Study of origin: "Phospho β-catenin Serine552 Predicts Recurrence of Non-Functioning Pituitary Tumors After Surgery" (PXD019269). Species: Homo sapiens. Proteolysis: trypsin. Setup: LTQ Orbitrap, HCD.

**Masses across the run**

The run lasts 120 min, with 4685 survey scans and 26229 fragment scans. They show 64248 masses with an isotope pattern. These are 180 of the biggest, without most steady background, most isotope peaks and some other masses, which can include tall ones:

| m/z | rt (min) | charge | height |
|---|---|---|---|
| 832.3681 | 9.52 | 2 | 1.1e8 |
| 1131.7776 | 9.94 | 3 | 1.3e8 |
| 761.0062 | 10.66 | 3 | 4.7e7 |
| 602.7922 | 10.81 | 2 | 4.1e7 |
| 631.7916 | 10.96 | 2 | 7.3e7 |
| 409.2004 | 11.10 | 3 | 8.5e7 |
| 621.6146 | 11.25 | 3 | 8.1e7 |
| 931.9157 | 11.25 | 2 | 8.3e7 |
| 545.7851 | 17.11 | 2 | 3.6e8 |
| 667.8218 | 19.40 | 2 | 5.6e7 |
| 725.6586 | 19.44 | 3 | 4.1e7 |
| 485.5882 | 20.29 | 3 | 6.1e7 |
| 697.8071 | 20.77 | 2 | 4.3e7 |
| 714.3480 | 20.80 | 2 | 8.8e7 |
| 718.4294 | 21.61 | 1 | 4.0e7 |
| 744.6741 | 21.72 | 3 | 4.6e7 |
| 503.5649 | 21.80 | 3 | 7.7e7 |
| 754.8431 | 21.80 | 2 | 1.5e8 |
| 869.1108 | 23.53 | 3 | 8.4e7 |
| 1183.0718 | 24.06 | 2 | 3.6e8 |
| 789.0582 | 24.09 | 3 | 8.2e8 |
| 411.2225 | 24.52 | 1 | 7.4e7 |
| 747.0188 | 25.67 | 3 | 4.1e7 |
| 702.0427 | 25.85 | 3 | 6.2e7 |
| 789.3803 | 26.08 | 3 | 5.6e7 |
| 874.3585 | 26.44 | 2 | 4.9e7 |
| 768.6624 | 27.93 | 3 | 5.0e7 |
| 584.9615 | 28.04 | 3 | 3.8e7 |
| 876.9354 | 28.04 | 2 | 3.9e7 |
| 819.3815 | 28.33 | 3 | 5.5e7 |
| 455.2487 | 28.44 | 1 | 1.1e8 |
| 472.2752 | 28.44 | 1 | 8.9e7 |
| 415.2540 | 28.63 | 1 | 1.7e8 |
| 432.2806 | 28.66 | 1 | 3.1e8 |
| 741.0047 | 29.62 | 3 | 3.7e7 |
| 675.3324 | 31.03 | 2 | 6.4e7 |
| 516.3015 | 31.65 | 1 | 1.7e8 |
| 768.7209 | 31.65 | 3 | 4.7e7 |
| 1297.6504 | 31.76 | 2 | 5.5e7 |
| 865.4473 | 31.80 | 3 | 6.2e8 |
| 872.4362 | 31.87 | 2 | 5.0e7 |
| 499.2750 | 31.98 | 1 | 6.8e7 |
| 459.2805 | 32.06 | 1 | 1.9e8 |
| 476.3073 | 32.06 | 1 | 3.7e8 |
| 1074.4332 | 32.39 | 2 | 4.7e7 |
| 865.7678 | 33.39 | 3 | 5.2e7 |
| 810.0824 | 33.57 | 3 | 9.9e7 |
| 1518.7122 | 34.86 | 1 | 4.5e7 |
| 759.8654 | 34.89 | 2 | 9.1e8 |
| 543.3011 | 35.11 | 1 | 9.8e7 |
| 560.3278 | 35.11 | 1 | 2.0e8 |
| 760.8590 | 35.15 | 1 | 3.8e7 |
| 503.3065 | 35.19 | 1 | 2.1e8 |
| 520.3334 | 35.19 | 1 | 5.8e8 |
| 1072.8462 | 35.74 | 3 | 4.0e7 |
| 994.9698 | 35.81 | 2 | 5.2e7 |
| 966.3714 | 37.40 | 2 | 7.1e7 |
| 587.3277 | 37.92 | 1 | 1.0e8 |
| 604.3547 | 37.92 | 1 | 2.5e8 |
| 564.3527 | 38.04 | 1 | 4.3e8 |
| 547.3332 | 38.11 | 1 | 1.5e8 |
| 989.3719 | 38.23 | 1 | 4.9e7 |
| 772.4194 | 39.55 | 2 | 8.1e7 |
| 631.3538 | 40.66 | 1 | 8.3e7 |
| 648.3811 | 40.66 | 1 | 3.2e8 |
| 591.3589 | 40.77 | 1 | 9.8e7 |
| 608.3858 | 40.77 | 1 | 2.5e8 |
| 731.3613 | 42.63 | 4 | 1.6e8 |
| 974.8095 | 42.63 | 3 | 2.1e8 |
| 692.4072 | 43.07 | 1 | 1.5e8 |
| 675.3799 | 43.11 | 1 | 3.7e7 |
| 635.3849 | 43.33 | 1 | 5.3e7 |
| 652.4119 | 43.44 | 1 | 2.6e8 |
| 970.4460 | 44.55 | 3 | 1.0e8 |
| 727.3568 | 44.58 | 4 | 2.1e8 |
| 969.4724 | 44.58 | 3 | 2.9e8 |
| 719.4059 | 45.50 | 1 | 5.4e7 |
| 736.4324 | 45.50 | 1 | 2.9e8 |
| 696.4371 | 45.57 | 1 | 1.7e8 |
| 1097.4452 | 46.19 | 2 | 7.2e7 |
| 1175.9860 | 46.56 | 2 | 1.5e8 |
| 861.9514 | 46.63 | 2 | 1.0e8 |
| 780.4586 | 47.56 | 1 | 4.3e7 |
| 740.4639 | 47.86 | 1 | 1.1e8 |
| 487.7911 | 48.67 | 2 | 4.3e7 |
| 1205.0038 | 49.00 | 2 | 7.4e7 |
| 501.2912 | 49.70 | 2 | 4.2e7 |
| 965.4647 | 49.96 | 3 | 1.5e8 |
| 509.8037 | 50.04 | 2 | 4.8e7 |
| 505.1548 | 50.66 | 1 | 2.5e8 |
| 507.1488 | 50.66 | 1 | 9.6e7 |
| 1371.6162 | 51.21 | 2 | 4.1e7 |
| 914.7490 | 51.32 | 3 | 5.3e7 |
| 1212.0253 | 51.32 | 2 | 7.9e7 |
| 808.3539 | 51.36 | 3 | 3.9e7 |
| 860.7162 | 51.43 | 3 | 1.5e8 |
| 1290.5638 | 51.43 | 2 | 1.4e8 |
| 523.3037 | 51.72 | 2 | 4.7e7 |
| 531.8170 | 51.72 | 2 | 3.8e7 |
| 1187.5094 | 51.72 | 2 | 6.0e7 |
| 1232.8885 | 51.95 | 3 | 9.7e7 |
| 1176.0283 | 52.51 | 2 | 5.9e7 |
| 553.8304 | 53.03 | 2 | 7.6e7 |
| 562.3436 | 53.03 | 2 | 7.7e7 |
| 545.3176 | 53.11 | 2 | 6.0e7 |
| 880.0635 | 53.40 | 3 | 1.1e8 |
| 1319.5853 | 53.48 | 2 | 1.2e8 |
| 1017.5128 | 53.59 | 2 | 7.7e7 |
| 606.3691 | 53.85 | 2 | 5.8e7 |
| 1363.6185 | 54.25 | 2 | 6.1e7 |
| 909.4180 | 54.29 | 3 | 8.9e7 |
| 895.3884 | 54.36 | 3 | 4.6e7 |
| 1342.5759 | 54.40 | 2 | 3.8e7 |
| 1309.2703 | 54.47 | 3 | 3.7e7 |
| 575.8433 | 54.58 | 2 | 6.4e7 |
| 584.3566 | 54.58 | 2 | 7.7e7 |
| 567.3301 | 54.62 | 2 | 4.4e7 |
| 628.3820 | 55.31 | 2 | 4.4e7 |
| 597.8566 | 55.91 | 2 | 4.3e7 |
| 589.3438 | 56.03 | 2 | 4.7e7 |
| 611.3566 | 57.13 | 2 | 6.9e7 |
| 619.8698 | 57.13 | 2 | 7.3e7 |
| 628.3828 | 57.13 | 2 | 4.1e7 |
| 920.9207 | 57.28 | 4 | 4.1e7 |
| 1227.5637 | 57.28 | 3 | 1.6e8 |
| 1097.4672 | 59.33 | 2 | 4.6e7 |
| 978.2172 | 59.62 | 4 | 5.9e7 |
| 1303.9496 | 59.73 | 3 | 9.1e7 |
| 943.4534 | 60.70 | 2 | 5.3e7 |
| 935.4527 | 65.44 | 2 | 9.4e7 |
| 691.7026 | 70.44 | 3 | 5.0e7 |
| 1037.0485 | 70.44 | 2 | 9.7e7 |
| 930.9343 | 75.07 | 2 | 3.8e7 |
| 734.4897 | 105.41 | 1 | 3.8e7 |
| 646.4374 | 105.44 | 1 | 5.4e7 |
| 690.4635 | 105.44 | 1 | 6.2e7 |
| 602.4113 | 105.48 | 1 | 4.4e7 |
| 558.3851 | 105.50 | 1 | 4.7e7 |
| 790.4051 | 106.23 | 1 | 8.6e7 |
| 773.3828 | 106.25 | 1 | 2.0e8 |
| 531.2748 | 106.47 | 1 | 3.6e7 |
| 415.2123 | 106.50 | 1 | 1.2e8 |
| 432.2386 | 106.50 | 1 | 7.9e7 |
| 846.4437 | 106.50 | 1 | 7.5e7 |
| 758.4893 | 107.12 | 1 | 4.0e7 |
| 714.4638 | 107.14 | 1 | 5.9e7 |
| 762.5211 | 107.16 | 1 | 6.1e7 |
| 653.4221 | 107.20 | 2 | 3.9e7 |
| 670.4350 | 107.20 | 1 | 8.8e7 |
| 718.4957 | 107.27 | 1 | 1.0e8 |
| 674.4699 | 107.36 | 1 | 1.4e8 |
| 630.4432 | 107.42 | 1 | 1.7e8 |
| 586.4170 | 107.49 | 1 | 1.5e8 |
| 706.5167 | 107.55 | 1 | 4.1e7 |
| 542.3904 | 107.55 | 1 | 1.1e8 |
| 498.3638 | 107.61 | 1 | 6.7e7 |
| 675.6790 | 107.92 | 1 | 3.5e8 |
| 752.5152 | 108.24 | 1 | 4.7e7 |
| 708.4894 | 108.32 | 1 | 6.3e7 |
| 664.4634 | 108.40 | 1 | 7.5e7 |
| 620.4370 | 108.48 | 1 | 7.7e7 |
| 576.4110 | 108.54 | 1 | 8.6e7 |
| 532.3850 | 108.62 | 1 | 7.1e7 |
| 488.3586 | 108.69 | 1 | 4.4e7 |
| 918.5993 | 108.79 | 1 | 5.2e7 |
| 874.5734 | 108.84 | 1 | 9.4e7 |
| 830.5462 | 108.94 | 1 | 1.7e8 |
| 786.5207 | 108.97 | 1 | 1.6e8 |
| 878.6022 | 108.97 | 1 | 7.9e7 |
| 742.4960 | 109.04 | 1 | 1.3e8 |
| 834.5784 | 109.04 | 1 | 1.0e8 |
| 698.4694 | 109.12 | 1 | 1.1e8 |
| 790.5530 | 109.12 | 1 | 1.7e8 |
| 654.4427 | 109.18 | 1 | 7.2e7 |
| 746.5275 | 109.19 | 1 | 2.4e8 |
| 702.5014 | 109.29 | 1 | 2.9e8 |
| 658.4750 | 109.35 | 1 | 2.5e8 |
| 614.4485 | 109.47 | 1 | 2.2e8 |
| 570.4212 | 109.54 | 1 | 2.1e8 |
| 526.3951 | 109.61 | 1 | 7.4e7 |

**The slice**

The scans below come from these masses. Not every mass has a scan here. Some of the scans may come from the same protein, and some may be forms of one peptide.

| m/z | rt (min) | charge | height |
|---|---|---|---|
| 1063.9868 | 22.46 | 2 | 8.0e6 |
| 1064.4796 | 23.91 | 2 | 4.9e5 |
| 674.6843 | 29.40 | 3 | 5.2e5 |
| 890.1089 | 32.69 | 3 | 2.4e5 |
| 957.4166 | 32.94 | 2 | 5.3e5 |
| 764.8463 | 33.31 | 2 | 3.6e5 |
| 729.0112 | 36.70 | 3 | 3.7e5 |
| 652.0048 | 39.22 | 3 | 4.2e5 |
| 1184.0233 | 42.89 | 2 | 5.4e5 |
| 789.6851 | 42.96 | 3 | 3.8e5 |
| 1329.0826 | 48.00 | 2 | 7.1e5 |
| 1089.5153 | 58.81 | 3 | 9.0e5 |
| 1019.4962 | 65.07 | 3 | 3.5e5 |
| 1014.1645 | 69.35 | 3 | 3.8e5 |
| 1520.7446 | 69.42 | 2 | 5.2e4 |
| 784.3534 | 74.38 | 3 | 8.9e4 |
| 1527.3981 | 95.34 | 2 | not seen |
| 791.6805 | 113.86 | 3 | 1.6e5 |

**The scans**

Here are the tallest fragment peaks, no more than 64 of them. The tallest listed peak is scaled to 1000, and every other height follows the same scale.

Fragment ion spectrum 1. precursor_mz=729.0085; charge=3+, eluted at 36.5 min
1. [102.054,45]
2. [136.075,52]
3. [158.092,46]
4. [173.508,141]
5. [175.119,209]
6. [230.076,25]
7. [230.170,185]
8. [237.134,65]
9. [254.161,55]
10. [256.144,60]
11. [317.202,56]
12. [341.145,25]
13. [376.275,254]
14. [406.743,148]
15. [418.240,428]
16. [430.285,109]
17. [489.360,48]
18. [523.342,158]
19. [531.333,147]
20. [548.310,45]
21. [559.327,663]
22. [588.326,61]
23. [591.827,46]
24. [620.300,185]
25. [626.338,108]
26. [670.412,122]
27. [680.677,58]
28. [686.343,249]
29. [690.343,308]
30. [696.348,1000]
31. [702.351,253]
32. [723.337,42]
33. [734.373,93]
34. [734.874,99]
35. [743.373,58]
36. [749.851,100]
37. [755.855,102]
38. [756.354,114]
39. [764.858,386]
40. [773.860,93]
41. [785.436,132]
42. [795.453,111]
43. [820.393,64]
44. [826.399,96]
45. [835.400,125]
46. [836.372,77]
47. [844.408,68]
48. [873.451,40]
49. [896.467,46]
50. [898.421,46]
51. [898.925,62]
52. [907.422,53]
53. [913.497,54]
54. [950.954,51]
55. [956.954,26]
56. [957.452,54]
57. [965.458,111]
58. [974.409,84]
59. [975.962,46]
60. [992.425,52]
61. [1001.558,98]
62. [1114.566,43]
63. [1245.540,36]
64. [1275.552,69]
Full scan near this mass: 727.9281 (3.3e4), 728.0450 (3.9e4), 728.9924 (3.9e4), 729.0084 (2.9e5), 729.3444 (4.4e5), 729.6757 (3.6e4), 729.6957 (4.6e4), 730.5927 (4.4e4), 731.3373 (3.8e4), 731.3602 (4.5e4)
Best candidate: [TMT6plex]-SLEPRPWSS[Phospho]TDSDGSVR, probability 95%; alternatively [TMT6plex]-SLEPRPWS[Phospho]STDSDGSVR, probability 5%
The doubt is over which residue is modified.
Protein: R3H domain-containing protein 2 (R3HDM2, Q9Y2K5)
Assignments (best match): [(175.119, "y1"), (418.240, "y4"), (620.300, "y6"), (836.372, "y8"), (317.202, "b1"), (430.285, "b2"), (559.327, "b3"), (406.743, "b5^2+"), (548.310, "b7^2+"), (591.827, "b8^2+"), (158.092, "y1-NH3"), (992.425, "y10-H3PO4"), (1275.552, "y12-H3PO4"), (764.858, "y14-H3PO4^2+"), (795.453, "b5-NH3"), (626.338, "b9-H3PO4^2+"), (734.373, "b11-H3PO4^2+"), (835.400, "b13-H3PO4^2+"), (907.422, "b15-H3PO4^2+"), (531.333, "a3"), (696.348, "parent-H3PO4^3+"), (723.337, "parent-NH3^3+"), (254.161, "internal PR"), (102.054, "Imm-E"), (230.170, "tag ion"), (734.874, "b11-H3PO4^2+ isotope")]

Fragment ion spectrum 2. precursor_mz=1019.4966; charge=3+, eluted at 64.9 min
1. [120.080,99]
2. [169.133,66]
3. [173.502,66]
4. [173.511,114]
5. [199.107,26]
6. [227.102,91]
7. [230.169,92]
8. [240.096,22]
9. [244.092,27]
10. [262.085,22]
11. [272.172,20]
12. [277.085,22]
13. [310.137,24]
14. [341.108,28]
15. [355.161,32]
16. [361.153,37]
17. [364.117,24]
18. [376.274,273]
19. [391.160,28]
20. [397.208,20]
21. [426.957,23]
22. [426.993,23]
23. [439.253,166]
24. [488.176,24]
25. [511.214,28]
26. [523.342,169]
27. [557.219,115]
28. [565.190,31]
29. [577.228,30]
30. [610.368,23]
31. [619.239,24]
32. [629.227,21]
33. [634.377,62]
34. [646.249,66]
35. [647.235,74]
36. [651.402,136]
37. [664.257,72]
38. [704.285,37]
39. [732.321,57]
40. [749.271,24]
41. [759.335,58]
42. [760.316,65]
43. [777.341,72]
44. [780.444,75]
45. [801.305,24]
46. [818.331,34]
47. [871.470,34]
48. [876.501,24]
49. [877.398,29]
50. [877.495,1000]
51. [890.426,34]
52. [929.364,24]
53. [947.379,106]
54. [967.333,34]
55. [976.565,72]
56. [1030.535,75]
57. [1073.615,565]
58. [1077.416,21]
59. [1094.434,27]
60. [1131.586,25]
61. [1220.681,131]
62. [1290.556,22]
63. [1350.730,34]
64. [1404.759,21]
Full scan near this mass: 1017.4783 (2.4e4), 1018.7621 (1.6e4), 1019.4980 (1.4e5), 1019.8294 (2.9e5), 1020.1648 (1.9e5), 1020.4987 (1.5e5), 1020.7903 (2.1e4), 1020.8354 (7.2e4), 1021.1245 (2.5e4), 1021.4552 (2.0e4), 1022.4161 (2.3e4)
Best candidate: SSEM[Oxidation]NVLIPTEGGDFNEFPVPEQFK[TMT6plex], probability 99%
Protein: Adenylyl cyclase-associated protein 1 (CAP1, Q01518)
Assignments: [(376.274, "y1"), (523.342, "y2"), (651.402, "y3"), (780.444, "y4"), (877.495, "y5"), (439.253, "y5^2+"), (976.565, "y6"), (1073.615, "y7"), (1220.681, "y8"), (565.190, "b5"), (664.257, "b6"), (777.341, "b7"), (890.426, "b8"), (634.377, "y3-NH3"), (646.249, "b6-H2O"), (647.235, "b6-NH3"), (759.335, "b7-H2O"), (760.316, "b7-NH3"), (199.107, "internal PT"), (227.102, "internal PE"), (244.092, "internal NE"), (262.085, "internal M[Oxidation]N"), (277.085, "internal EM[Oxidation]"), (355.161, "internal PEQ"), (361.153, "internal M[Oxidation]NV"), (364.117, "internal SEM[Oxidation]"), (391.160, "internal FNE"), (557.219, "internal PTEGGD"), (120.080, "Imm-F"), (230.169, "tag ion")]

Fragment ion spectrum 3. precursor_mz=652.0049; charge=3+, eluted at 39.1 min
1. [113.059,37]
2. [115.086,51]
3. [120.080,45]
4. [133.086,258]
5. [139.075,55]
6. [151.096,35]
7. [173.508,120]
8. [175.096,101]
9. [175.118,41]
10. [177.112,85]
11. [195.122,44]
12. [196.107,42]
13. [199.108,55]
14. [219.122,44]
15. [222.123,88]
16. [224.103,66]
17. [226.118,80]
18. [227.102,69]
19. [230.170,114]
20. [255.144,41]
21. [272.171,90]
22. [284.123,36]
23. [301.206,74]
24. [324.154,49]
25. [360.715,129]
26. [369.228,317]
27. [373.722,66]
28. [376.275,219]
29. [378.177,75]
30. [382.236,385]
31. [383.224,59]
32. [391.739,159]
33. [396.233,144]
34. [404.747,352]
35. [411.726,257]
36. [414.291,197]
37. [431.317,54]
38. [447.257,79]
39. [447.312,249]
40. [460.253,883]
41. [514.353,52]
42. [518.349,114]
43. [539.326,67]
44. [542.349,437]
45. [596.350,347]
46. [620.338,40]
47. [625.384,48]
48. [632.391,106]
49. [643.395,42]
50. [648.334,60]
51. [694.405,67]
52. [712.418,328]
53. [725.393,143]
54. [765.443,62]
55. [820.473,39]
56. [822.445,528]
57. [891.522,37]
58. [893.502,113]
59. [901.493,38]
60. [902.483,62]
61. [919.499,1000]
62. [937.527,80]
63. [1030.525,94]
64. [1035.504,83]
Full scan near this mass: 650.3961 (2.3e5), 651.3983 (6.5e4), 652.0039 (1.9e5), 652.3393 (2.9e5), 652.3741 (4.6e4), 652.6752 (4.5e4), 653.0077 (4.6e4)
Best candidate: [TMT6plex]-ALQTS[Phospho]PQPPEGPGLPR, probability 99%
Protein: Inositol hexakisphosphate and diphosphoinositol-pentakisphosphate kinase 1 (PPIP5K1, Q6PFW1)
Assignments: [(175.118, "y1"), (272.171, "y2"), (539.326, "y5"), (596.350, "y6"), (725.393, "y7"), (822.445, "y8"), (411.726, "y8^2+"), (919.499, "y9"), (460.253, "y9^2+"), (301.206, "b1"), (414.291, "b2"), (542.349, "b3"), (643.395, "b4"), (1035.504, "b7"), (255.144, "y2-NH3"), (901.493, "y9-H2O"), (1030.525, "y10-NH3"), (625.384, "b4-H2O"), (712.418, "b5-H3PO4"), (937.527, "b7-H3PO4"), (514.353, "a3"), (199.108, "internal PE-CO"), (226.118, "internal PQ"), (227.102, "internal PE"), (284.123, "internal PEG"), (324.154, "internal PPE"), (230.170, "tag ion")]

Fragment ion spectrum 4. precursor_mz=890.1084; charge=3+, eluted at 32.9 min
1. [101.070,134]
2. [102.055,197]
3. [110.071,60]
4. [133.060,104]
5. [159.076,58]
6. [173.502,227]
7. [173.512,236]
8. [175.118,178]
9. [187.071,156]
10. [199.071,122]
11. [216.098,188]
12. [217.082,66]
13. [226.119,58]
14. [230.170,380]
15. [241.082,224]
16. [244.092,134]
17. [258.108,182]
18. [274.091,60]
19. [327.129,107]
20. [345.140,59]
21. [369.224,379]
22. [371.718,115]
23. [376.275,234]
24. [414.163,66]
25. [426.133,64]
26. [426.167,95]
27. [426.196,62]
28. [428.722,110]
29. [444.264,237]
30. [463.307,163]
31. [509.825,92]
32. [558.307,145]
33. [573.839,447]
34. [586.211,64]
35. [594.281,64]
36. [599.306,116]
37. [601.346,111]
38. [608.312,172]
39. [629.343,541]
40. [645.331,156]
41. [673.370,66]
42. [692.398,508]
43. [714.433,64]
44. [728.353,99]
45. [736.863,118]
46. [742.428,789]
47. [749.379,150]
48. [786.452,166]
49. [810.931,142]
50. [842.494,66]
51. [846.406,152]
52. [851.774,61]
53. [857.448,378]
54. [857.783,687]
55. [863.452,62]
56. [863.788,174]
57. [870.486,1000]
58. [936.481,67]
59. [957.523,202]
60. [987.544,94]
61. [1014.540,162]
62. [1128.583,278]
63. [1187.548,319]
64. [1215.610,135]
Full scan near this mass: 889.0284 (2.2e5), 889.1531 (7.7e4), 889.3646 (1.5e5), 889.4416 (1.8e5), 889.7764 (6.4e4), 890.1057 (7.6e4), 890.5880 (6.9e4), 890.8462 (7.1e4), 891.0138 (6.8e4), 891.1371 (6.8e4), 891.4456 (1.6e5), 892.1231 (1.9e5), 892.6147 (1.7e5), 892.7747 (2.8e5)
Best candidate: [TMT6plex]-DTTK[TMT6plex]LEPAS[Phospho]PPEDTSAEVSR, probability 60%
Protein: General transcription factor II-I repeat domain-containing protein 1 (GTF2IRD1, Q9UHL9), if the peptide is right
Assignments: [(175.118, "y1"), (749.379, "y7"), (1187.548, "y11"), (594.281, "y11^2+"), (573.839, "b6^2+"), (444.264, "b4-NH3^2+"), (692.398, "b9-H3PO4^2+"), (857.448, "parent-H3PO4^3+"), (102.055, "Imm-E"), (230.170, "tag ion"), (857.783, "parent-H3PO4^3+ isotope")]

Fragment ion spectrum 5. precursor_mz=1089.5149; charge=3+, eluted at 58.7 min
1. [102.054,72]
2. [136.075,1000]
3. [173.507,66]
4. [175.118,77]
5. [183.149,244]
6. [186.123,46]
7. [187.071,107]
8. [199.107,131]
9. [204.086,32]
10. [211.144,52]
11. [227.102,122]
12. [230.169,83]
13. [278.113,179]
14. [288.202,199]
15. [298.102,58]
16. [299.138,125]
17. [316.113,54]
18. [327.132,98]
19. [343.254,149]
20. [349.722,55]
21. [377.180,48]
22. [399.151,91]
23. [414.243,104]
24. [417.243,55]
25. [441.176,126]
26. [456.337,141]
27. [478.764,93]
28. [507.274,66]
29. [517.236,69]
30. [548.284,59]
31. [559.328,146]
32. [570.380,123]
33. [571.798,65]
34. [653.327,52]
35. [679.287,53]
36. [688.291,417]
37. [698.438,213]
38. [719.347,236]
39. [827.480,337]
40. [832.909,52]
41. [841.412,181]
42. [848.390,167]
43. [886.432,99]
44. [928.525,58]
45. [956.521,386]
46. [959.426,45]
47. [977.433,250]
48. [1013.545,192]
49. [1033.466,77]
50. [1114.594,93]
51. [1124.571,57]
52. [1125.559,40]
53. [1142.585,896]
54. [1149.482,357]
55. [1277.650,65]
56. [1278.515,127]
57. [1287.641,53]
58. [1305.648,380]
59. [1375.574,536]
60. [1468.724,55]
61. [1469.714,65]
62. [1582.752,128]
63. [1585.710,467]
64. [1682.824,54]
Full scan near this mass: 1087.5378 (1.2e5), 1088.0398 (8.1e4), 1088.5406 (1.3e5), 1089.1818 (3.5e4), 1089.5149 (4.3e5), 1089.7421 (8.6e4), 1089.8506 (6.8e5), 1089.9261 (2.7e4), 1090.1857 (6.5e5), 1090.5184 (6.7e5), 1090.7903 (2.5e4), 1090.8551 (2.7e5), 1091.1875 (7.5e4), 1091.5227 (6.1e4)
Best candidate: [TMT6plex]-LLNQEEGEYYNVPIPEGDEEGNMELR, probability 99%
Protein: Protein kinase C alpha type (PRKCA, P17252)
Assignments: [(175.118, "y1"), (288.202, "y2"), (417.243, "y3"), (548.284, "y4"), (719.347, "y6"), (848.390, "y7"), (977.433, "y8"), (1149.482, "y10"), (1278.515, "y11"), (1375.574, "y12"), (688.291, "y12^2+"), (1585.710, "y14"), (343.254, "b1"), (456.337, "b2"), (570.380, "b3"), (698.438, "b4"), (827.480, "b5"), (956.521, "b6"), (1013.545, "b7"), (1142.585, "b8"), (1305.648, "b9"), (1582.752, "b11"), (959.426, "y8-H2O"), (679.287, "y12-H2O^2+"), (1124.571, "b8-H2O"), (1125.559, "b8-NH3"), (1287.641, "b9-H2O"), (928.525, "a6"), (1114.594, "a8"), (1277.650, "a9"), (183.149, "internal PI-CO"), (187.071, "internal EG"), (199.107, "internal PE-CO"), (211.144, "internal PI"), (227.102, "internal PE"), (278.113, "internal YN"), (298.102, "internal EEG-H2O"), (299.138, "internal YY-CO"), (316.113, "internal EEG"), (327.132, "internal YY"), (377.180, "internal YNV"), (399.151, "internal PEGD"), (441.176, "internal YYN"), (102.054, "Imm-E"), (136.075, "Imm-Y"), (230.169, "tag ion")]

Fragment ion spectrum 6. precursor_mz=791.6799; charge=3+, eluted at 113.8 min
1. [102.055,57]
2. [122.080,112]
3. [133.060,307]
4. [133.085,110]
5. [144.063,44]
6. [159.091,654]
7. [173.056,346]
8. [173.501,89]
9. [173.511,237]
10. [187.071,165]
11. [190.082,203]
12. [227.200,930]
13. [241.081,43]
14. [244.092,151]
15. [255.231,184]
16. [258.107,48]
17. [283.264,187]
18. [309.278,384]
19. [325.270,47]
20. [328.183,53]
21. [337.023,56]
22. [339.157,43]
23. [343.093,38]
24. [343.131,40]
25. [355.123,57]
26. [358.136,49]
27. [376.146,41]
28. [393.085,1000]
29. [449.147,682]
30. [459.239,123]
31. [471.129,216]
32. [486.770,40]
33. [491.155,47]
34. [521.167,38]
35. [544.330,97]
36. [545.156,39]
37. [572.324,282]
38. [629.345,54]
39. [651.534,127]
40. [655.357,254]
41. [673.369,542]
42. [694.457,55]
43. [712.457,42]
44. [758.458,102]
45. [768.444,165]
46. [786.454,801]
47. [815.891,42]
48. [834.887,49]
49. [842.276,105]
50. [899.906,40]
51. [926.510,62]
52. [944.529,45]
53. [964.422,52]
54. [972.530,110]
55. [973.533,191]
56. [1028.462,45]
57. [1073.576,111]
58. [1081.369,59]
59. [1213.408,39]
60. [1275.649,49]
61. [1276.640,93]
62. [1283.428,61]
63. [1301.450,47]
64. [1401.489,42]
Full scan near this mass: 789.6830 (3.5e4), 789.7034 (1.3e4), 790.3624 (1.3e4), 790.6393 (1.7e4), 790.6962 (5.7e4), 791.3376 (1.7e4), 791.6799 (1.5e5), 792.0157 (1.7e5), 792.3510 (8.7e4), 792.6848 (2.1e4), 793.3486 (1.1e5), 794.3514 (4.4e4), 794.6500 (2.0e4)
Best candidate: [TMT6plex]-DNLTLWTSDQQDEEAGEGN with a sodium ion in place of a proton (+21.982 Da) (unlocalised), probability 90%
Protein: 14-3-3 protein eta (YWHAH, Q04917)
Assignments: [(133.060, "y1"), (190.082, "y2"), (376.146, "y4"), (842.276, "y8"), (1213.408, "y11"), (1401.489, "y13"), (459.239, "b2"), (572.324, "b3"), (673.369, "b4"), (786.454, "b5"), (972.530, "b6"), (1073.576, "b7"), (1275.649, "b9"), (173.056, "y2-NH3"), (358.136, "y4-H2O"), (1081.369, "y10-NH3"), (1283.428, "y12-NH3"), (655.357, "b4-H2O"), (768.444, "b5-H2O"), (544.330, "a3"), (758.458, "a5"), (187.071, "internal GE"), (244.092, "internal DQ"), (258.107, "internal EAG"), (102.055, "Imm-E"), (159.091, "Imm-W")]

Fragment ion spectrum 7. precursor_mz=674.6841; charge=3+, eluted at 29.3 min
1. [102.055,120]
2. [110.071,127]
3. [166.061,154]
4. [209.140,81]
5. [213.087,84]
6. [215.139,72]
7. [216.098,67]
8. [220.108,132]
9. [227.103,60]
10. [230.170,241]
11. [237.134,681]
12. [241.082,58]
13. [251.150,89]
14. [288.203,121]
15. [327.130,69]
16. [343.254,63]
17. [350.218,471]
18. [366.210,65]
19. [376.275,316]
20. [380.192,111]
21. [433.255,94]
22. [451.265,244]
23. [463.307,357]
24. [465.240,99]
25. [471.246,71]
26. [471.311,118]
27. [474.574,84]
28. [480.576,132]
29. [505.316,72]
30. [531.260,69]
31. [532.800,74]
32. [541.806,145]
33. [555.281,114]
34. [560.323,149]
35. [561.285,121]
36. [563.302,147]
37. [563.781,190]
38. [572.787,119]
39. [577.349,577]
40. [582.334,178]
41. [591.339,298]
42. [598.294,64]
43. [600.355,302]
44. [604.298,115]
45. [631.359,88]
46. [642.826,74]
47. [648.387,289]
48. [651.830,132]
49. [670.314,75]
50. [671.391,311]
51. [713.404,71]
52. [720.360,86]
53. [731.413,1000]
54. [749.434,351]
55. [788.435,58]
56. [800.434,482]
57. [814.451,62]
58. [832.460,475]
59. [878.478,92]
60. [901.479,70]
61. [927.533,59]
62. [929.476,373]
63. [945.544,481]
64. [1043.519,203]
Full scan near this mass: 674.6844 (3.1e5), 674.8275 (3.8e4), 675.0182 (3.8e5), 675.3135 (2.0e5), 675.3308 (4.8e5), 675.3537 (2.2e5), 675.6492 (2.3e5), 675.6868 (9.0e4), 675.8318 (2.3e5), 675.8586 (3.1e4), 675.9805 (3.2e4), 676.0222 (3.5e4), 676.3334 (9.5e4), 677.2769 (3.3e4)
Best candidate: [TMT6plex]-LQEAEENTETANSK[TMT6plex], probability 99%
Protein: Myosin-13 (MYH13, Q9UKX3)
Assignments: [(376.275, "y1"), (463.307, "y2"), (577.349, "y3"), (648.387, "y4"), (749.434, "y5"), (878.478, "y6"), (343.254, "b1"), (471.311, "b2"), (600.355, "b3"), (671.391, "b4"), (800.434, "b5"), (929.476, "b6"), (1043.519, "b7"), (560.323, "y3-NH3"), (631.359, "y4-NH3"), (901.479, "a6"), (216.098, "internal NT"), (102.055, "Imm-E"), (230.170, "tag ion")]

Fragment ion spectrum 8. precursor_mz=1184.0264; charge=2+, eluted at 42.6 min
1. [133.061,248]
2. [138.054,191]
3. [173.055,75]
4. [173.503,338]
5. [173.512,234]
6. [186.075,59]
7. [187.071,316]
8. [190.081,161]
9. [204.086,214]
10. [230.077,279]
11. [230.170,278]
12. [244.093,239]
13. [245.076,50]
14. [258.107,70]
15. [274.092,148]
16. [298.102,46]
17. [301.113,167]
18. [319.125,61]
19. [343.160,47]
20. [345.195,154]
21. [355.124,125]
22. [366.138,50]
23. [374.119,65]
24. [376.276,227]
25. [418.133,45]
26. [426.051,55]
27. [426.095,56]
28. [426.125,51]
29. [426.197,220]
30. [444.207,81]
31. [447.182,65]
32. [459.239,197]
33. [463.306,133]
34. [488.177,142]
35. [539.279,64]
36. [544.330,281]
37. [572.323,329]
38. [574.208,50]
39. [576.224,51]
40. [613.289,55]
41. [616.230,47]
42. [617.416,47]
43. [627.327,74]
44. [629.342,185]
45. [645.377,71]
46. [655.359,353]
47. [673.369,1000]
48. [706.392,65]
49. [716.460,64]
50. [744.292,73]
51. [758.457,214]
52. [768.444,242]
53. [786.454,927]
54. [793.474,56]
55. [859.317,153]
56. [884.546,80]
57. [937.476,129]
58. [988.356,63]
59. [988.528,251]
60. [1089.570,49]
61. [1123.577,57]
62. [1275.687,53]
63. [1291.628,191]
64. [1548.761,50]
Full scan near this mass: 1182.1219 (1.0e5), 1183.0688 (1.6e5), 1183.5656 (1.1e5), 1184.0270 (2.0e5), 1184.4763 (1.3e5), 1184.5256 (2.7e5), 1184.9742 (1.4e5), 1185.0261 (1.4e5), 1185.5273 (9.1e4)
Against scan 6, the neutral mass is about 5.98 Da lighter. Shared peaks include scan 6's b2, b3, b4, b5, y1 and y2.
Best candidate: [TMT6plex]-DNLTLW[Oxidation]TSDQQDEEAGEGN, probability 90%
Protein: 14-3-3 protein eta (YWHAH, Q04917)
Assignments: [(133.061, "y1"), (190.081, "y2"), (319.125, "y3"), (447.182, "y5"), (576.224, "y6"), (345.195, "b1"), (459.239, "b2"), (572.323, "b3"), (673.369, "b4"), (786.454, "b5"), (988.528, "b6"), (1089.570, "b7"), (1291.628, "b9"), (173.055, "y2-NH3"), (301.113, "y3-H2O"), (655.359, "b4-H2O"), (768.444, "b5-H2O"), (544.330, "a3"), (645.377, "a4"), (758.457, "a5"), (187.071, "internal GE"), (244.093, "internal DQ"), (245.076, "internal DE"), (258.107, "internal EAG"), (374.119, "internal DEE"), (230.170, "tag ion")]

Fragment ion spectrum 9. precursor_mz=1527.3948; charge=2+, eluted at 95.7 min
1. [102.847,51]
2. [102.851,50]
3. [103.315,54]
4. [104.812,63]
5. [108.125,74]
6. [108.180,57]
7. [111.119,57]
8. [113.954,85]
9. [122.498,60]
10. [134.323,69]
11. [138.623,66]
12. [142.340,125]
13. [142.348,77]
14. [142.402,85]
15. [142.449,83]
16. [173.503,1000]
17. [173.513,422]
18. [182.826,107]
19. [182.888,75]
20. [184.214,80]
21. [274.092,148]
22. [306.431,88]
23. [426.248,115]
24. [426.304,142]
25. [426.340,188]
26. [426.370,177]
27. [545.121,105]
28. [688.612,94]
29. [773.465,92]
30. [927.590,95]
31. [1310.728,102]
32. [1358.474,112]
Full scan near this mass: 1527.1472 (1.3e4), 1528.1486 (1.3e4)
Best candidate: [TMT6plex]-GPVSK[TMT6plex]YSQAVPAVTEGPIPEVLK[TMT6plex], probability 60%
Protein: Cathepsin D (CTSD, P07339), if the peptide is right
Assignments: [(927.590, "b5")]

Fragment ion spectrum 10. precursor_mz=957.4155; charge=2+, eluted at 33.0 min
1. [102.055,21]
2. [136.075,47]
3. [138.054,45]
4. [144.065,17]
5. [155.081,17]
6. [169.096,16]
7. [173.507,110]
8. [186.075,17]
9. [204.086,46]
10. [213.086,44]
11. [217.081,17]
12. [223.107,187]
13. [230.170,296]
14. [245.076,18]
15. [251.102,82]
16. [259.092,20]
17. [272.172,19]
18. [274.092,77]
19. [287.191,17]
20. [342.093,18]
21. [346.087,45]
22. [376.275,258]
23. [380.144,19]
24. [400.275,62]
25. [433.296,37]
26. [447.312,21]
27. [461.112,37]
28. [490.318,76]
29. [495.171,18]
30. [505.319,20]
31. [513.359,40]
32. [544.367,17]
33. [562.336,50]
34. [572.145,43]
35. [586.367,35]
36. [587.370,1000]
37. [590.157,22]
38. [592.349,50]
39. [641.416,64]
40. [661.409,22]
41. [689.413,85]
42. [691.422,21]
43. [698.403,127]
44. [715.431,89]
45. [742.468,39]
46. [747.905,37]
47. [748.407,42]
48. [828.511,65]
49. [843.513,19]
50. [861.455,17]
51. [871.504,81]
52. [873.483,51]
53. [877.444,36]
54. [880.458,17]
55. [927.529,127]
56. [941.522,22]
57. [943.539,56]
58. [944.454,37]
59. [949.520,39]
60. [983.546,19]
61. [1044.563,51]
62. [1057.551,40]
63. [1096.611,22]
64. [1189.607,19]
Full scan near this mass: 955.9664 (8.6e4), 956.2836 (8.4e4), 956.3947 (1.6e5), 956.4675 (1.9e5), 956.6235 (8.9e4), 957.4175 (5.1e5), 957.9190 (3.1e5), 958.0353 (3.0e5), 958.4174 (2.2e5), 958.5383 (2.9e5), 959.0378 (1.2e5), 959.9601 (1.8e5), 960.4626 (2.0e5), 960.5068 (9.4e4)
Best candidate: SYEDDDDMDLQPNK[TMT6plex], probability 99%
Protein: Mini-chromosome maintenance complex-binding protein (MCMBP, Q9BTE3)
Assignments: [(376.275, "y1"), (490.318, "y2"), (587.370, "y3"), (715.431, "y4"), (828.511, "y5"), (943.539, "y6"), (1189.607, "y8"), (251.102, "b2"), (380.144, "b3"), (495.171, "b4"), (698.403, "y4-NH3"), (1057.551, "y7-NH3"), (223.107, "a2"), (217.081, "internal ED-CO"), (245.076, "internal ED"), (346.087, "internal DDD"), (461.112, "internal DDDD"), (102.055, "Imm-E"), (136.075, "Imm-Y"), (230.170, "tag ion")]

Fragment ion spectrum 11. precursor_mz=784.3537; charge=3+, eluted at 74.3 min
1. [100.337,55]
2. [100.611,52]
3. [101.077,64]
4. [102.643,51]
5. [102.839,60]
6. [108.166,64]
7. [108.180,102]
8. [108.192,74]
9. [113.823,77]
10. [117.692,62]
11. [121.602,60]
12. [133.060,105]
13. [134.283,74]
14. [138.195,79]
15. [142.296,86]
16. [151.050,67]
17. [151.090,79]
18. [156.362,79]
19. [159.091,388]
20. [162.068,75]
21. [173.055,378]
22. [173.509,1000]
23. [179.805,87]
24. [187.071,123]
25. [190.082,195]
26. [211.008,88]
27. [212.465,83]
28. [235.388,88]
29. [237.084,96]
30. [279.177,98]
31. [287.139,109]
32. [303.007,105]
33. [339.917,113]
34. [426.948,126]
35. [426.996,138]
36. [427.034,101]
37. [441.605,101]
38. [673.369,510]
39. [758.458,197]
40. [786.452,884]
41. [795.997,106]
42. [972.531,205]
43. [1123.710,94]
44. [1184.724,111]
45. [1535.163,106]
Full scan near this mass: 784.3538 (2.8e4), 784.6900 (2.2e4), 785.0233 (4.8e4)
Relative to scan 8, this peptide measures about 16.00 Da lighter. Shared peaks include that scan's b4, b5, y1 and y2. Shifted by that mass: scan 8's b6 to 972.531.
Best candidate: [TMT6plex]-DNLTLWTSDQQDEEAGEGN, probability 90%
Protein: 14-3-3 protein eta (YWHAH, Q04917)
Assignments: [(133.060, "y1"), (190.082, "y2"), (673.369, "b4"), (786.452, "b5"), (972.531, "b6"), (173.055, "y2-NH3"), (758.458, "a5"), (159.091, "Imm-W")]

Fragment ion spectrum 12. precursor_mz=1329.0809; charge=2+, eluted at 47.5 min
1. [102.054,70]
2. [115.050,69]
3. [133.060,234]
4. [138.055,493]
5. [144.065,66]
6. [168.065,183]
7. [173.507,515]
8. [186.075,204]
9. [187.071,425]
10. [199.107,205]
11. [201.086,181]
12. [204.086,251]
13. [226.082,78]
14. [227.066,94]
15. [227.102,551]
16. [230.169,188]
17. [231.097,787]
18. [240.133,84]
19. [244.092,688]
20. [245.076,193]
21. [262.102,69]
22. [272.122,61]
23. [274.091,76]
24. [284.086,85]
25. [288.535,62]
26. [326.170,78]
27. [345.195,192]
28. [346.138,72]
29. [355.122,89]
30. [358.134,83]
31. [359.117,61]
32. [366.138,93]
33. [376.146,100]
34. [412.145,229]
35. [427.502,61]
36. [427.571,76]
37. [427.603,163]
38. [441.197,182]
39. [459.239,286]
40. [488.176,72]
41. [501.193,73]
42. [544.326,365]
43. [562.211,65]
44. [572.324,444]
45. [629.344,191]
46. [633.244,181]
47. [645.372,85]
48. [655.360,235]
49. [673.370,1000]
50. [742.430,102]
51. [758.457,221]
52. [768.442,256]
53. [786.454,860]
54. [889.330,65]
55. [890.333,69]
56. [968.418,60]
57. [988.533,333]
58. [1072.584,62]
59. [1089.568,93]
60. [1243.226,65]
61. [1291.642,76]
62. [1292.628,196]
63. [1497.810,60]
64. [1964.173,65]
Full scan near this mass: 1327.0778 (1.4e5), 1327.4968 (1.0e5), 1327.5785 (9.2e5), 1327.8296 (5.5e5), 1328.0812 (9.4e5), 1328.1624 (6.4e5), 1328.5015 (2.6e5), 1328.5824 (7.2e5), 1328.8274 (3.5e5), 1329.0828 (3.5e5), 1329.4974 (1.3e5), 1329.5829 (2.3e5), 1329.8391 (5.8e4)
Best candidate: unassigned

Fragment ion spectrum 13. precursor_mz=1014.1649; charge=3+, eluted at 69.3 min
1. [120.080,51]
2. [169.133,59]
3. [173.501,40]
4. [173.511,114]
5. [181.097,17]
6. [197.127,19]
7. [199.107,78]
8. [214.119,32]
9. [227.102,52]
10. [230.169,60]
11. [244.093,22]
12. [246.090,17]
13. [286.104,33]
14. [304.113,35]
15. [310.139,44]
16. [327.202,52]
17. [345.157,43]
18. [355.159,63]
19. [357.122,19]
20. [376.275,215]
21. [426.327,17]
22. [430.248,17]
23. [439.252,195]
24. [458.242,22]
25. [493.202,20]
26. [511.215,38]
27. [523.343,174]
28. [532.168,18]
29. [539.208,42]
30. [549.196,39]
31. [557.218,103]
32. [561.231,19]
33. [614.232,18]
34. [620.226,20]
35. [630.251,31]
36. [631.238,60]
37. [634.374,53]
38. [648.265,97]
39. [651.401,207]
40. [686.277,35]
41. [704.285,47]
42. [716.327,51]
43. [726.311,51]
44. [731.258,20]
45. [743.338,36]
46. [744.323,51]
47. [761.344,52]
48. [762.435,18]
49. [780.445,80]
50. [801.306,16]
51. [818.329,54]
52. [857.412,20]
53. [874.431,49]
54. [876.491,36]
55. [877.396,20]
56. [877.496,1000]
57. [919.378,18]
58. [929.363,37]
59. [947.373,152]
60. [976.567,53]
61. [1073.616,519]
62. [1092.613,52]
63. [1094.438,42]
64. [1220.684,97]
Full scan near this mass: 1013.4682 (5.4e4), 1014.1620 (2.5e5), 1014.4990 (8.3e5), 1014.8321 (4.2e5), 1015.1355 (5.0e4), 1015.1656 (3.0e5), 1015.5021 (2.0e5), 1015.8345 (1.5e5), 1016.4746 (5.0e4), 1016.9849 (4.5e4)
Compared with scan 2, this peptide measures about 16.00 Da lighter. Recurring here: scan 2's y2, y3, y4, y5, y5^2+, y6, y7 and y8. Moved by the same mass: scan 2's b5 to 549.196, b6 to 648.265, b7 to 761.344, b8 to 874.431.
Best candidate: SSEMNVLIPTEGGDFNEFPVPEQFK[TMT6plex], probability 99%
Protein: Adenylyl cyclase-associated protein 1 (CAP1, Q01518)
Assignments: [(376.275, "y1"), (523.343, "y2"), (651.401, "y3"), (780.445, "y4"), (877.496, "y5"), (439.252, "y5^2+"), (976.567, "y6"), (1073.616, "y7"), (1220.684, "y8"), (304.113, "b3"), (549.196, "b5"), (648.265, "b6"), (761.344, "b7"), (874.431, "b8"), (634.374, "y3-NH3"), (762.435, "y4-H2O"), (430.248, "y5-H2O^2+"), (286.104, "b3-H2O"), (532.168, "b5-NH3"), (630.251, "b6-H2O"), (631.238, "b6-NH3"), (743.338, "b7-H2O"), (744.323, "b7-NH3"), (857.412, "b8-NH3"), (169.133, "internal PV-CO"), (181.097, "internal PT-H2O"), (197.127, "internal PV"), (199.107, "internal PT"), (214.119, "internal NV"), (227.102, "internal PE"), (244.093, "internal NE"), (246.090, "internal MN"), (327.202, "internal NVL"), (345.157, "internal MNV"), (355.159, "internal PEQ"), (458.242, "internal MNVL"), (557.218, "internal PTEGGD"), (120.080, "Imm-F"), (230.169, "tag ion")]

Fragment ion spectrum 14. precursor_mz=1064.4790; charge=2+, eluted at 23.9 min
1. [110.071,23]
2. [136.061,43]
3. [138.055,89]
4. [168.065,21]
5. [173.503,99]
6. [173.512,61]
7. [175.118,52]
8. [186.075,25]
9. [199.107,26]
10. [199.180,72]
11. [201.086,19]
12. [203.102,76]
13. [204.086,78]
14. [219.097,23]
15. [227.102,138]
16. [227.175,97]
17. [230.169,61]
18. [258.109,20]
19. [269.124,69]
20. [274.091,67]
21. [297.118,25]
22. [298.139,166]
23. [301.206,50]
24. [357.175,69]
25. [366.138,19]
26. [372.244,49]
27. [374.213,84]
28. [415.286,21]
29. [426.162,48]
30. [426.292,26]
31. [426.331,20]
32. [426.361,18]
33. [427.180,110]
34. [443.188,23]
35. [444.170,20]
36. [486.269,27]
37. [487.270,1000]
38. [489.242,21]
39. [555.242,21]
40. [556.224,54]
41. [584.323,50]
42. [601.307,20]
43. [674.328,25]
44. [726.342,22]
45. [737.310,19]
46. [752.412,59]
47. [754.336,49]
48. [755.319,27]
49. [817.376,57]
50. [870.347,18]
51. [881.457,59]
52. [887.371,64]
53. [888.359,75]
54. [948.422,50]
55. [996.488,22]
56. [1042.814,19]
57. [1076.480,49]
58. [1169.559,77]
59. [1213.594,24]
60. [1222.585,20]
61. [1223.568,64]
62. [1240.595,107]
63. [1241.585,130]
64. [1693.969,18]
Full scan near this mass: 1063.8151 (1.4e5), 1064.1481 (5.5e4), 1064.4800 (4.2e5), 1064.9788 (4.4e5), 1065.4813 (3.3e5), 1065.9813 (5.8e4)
Best candidate: [TMT6plex]-AADPPAEN[Deamidated]SSAPEAEQGGAE, probability 45%; alternatively [TMT6plex]-AADPPAENSSAPEAEQ[Deamidated]GGAE, probability 30%
The doubt is over which residue is modified.
Protein: Y-box-binding protein 1 (YBX1, P67809), if the peptide is right
Assignments (best match): [(219.097, "y2"), (887.371, "y9"), (301.206, "b1"), (372.244, "b2"), (487.270, "b3"), (584.323, "b4"), (752.412, "b6"), (881.457, "b7"), (996.488, "b8"), (1241.585, "b11"), (201.086, "y2-H2O"), (258.109, "y3-H2O"), (443.188, "y5-H2O"), (444.170, "y5-NH3"), (870.347, "y9-NH3"), (1223.568, "b11-H2O"), (1213.594, "a11"), (199.107, "internal PE-CO"), (227.102, "internal PE"), (298.139, "internal PAE"), (427.180, "internal PEAE"), (555.242, "internal PEAEQ"), (230.169, "tag ion")]

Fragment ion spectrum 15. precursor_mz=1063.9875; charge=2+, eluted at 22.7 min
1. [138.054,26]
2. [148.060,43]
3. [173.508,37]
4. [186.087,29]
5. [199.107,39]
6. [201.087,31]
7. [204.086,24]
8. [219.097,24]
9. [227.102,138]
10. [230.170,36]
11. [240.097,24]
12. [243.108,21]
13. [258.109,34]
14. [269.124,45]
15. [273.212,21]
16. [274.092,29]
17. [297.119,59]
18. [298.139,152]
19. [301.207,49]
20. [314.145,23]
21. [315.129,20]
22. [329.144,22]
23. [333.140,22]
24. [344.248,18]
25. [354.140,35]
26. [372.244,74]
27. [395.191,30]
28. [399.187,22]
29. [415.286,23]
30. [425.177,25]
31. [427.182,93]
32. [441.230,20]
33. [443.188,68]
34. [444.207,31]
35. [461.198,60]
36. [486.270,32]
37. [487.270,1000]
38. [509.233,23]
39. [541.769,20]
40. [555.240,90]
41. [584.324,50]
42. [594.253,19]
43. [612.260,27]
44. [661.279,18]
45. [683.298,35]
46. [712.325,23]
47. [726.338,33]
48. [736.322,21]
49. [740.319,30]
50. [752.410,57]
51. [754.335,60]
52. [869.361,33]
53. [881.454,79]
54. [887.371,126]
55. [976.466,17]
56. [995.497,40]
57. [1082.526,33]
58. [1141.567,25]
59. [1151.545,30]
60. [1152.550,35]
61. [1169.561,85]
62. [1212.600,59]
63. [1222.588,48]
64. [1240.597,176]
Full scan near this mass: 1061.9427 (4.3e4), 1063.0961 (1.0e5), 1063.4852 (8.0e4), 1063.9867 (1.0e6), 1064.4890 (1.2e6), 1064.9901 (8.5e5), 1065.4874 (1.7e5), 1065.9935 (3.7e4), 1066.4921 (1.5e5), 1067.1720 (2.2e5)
Best candidate: [TMT6plex]-AADPPAENSSAPEAEQGGAE, probability 99%
Protein: Y-box-binding protein 1 (YBX1, P67809)
Assignments: [(148.060, "y1"), (219.097, "y2"), (333.140, "y4"), (461.198, "y5"), (661.279, "y7"), (887.371, "y9"), (301.207, "b1"), (372.244, "b2"), (487.270, "b3"), (584.324, "b4"), (752.410, "b6"), (881.454, "b7"), (995.497, "b8"), (1082.526, "b9"), (1169.561, "b10"), (1240.597, "b11"), (201.087, "y2-H2O"), (258.109, "y3-H2O"), (315.129, "y4-H2O"), (443.188, "y5-H2O"), (869.361, "y9-H2O"), (1151.545, "b10-H2O"), (1222.588, "b11-H2O"), (273.212, "a1"), (344.248, "a2"), (1141.567, "a10"), (1212.600, "a11"), (186.087, "internal QG"), (199.107, "internal PE-CO"), (227.102, "internal PE"), (243.108, "internal QGG"), (298.139, "internal PAE"), (314.145, "internal QGGA"), (329.144, "internal AEQ"), (395.191, "internal PPAE"), (427.182, "internal PEAE"), (509.233, "internal PPAEN"), (555.240, "internal PEAEQ"), (612.260, "internal PEAEQG"), (230.170, "tag ion"), (1152.550, "b10-H2O isotope")]

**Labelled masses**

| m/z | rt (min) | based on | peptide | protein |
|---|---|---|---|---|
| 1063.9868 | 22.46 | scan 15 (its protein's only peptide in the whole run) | [TMT6plex]-AADPPAENSSAPEAEQGGAE | YBX1 (rests on one peptide) |
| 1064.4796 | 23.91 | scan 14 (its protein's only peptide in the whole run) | [TMT6plex]-AADPPAEN[Deamidated]SSAPEAEQGGAE (only a guess) | YBX1, if the peptide is right (rests on one peptide) |
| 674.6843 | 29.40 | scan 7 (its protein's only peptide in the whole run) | [TMT6plex]-LQEAEENTETANSK[TMT6plex] | MYH13 (rests on one peptide) |
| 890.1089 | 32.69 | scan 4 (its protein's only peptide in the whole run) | [TMT6plex]-DTTK[TMT6plex]LEPAS[Phospho]PPEDTSAEVSR (uncertain) | GTF2IRD1, if the peptide is right (rests on one peptide) |
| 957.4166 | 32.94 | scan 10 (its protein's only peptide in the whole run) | SYEDDDDMDLQPNK[TMT6plex] | MCMBP (rests on one peptide) |
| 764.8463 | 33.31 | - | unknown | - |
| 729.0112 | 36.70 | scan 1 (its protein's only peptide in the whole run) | [TMT6plex]-SLEPRPWSS[Phospho]TDSDGSVR (site uncertain) | R3HDM2 (rests on one peptide) |
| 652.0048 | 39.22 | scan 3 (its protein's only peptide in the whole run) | [TMT6plex]-ALQTS[Phospho]PQPPEGPGLPR | PPIP5K1 (rests on one peptide) |
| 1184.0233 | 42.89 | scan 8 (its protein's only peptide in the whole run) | [TMT6plex]-DNLTLW[Oxidation]TSDQQDEEAGEGN | YWHAH (rests on one peptide) |
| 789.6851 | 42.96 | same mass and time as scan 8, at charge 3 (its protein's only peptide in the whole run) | [TMT6plex]-DNLTLW[Oxidation]TSDQQDEEAGEGN | YWHAH (rests on one peptide) |
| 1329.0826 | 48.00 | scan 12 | unknown | - |
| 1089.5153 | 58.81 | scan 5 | [TMT6plex]-LLNQEEGEYYNVPIPEGDEEGNMELR | PRKCA |
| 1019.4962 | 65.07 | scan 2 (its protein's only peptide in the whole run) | SSEM[Oxidation]NVLIPTEGGDFNEFPVPEQFK[TMT6plex] | CAP1 (rests on one peptide) |
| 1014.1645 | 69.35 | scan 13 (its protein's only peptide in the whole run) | SSEMNVLIPTEGGDFNEFPVPEQFK[TMT6plex] | CAP1 (rests on one peptide) |
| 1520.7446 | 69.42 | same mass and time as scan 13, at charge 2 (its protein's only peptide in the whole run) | SSEMNVLIPTEGGDFNEFPVPEQFK[TMT6plex] | CAP1 (rests on one peptide) |
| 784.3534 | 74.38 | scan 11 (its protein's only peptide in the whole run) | [TMT6plex]-DNLTLWTSDQQDEEAGEGN | YWHAH (rests on one peptide) |
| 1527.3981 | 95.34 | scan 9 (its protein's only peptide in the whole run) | [TMT6plex]-GPVSK[TMT6plex]YSQAVPAVTEGPIPEVLK[TMT6plex] (uncertain) | CTSD, if the peptide is right (rests on one peptide) |
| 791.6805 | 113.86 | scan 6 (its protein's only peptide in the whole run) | [TMT6plex]-DNLTLWTSDQQDEEAGEGN + a sodium ion in place of a proton (+21.982 Da) (site open) | YWHAH (rests on one peptide) |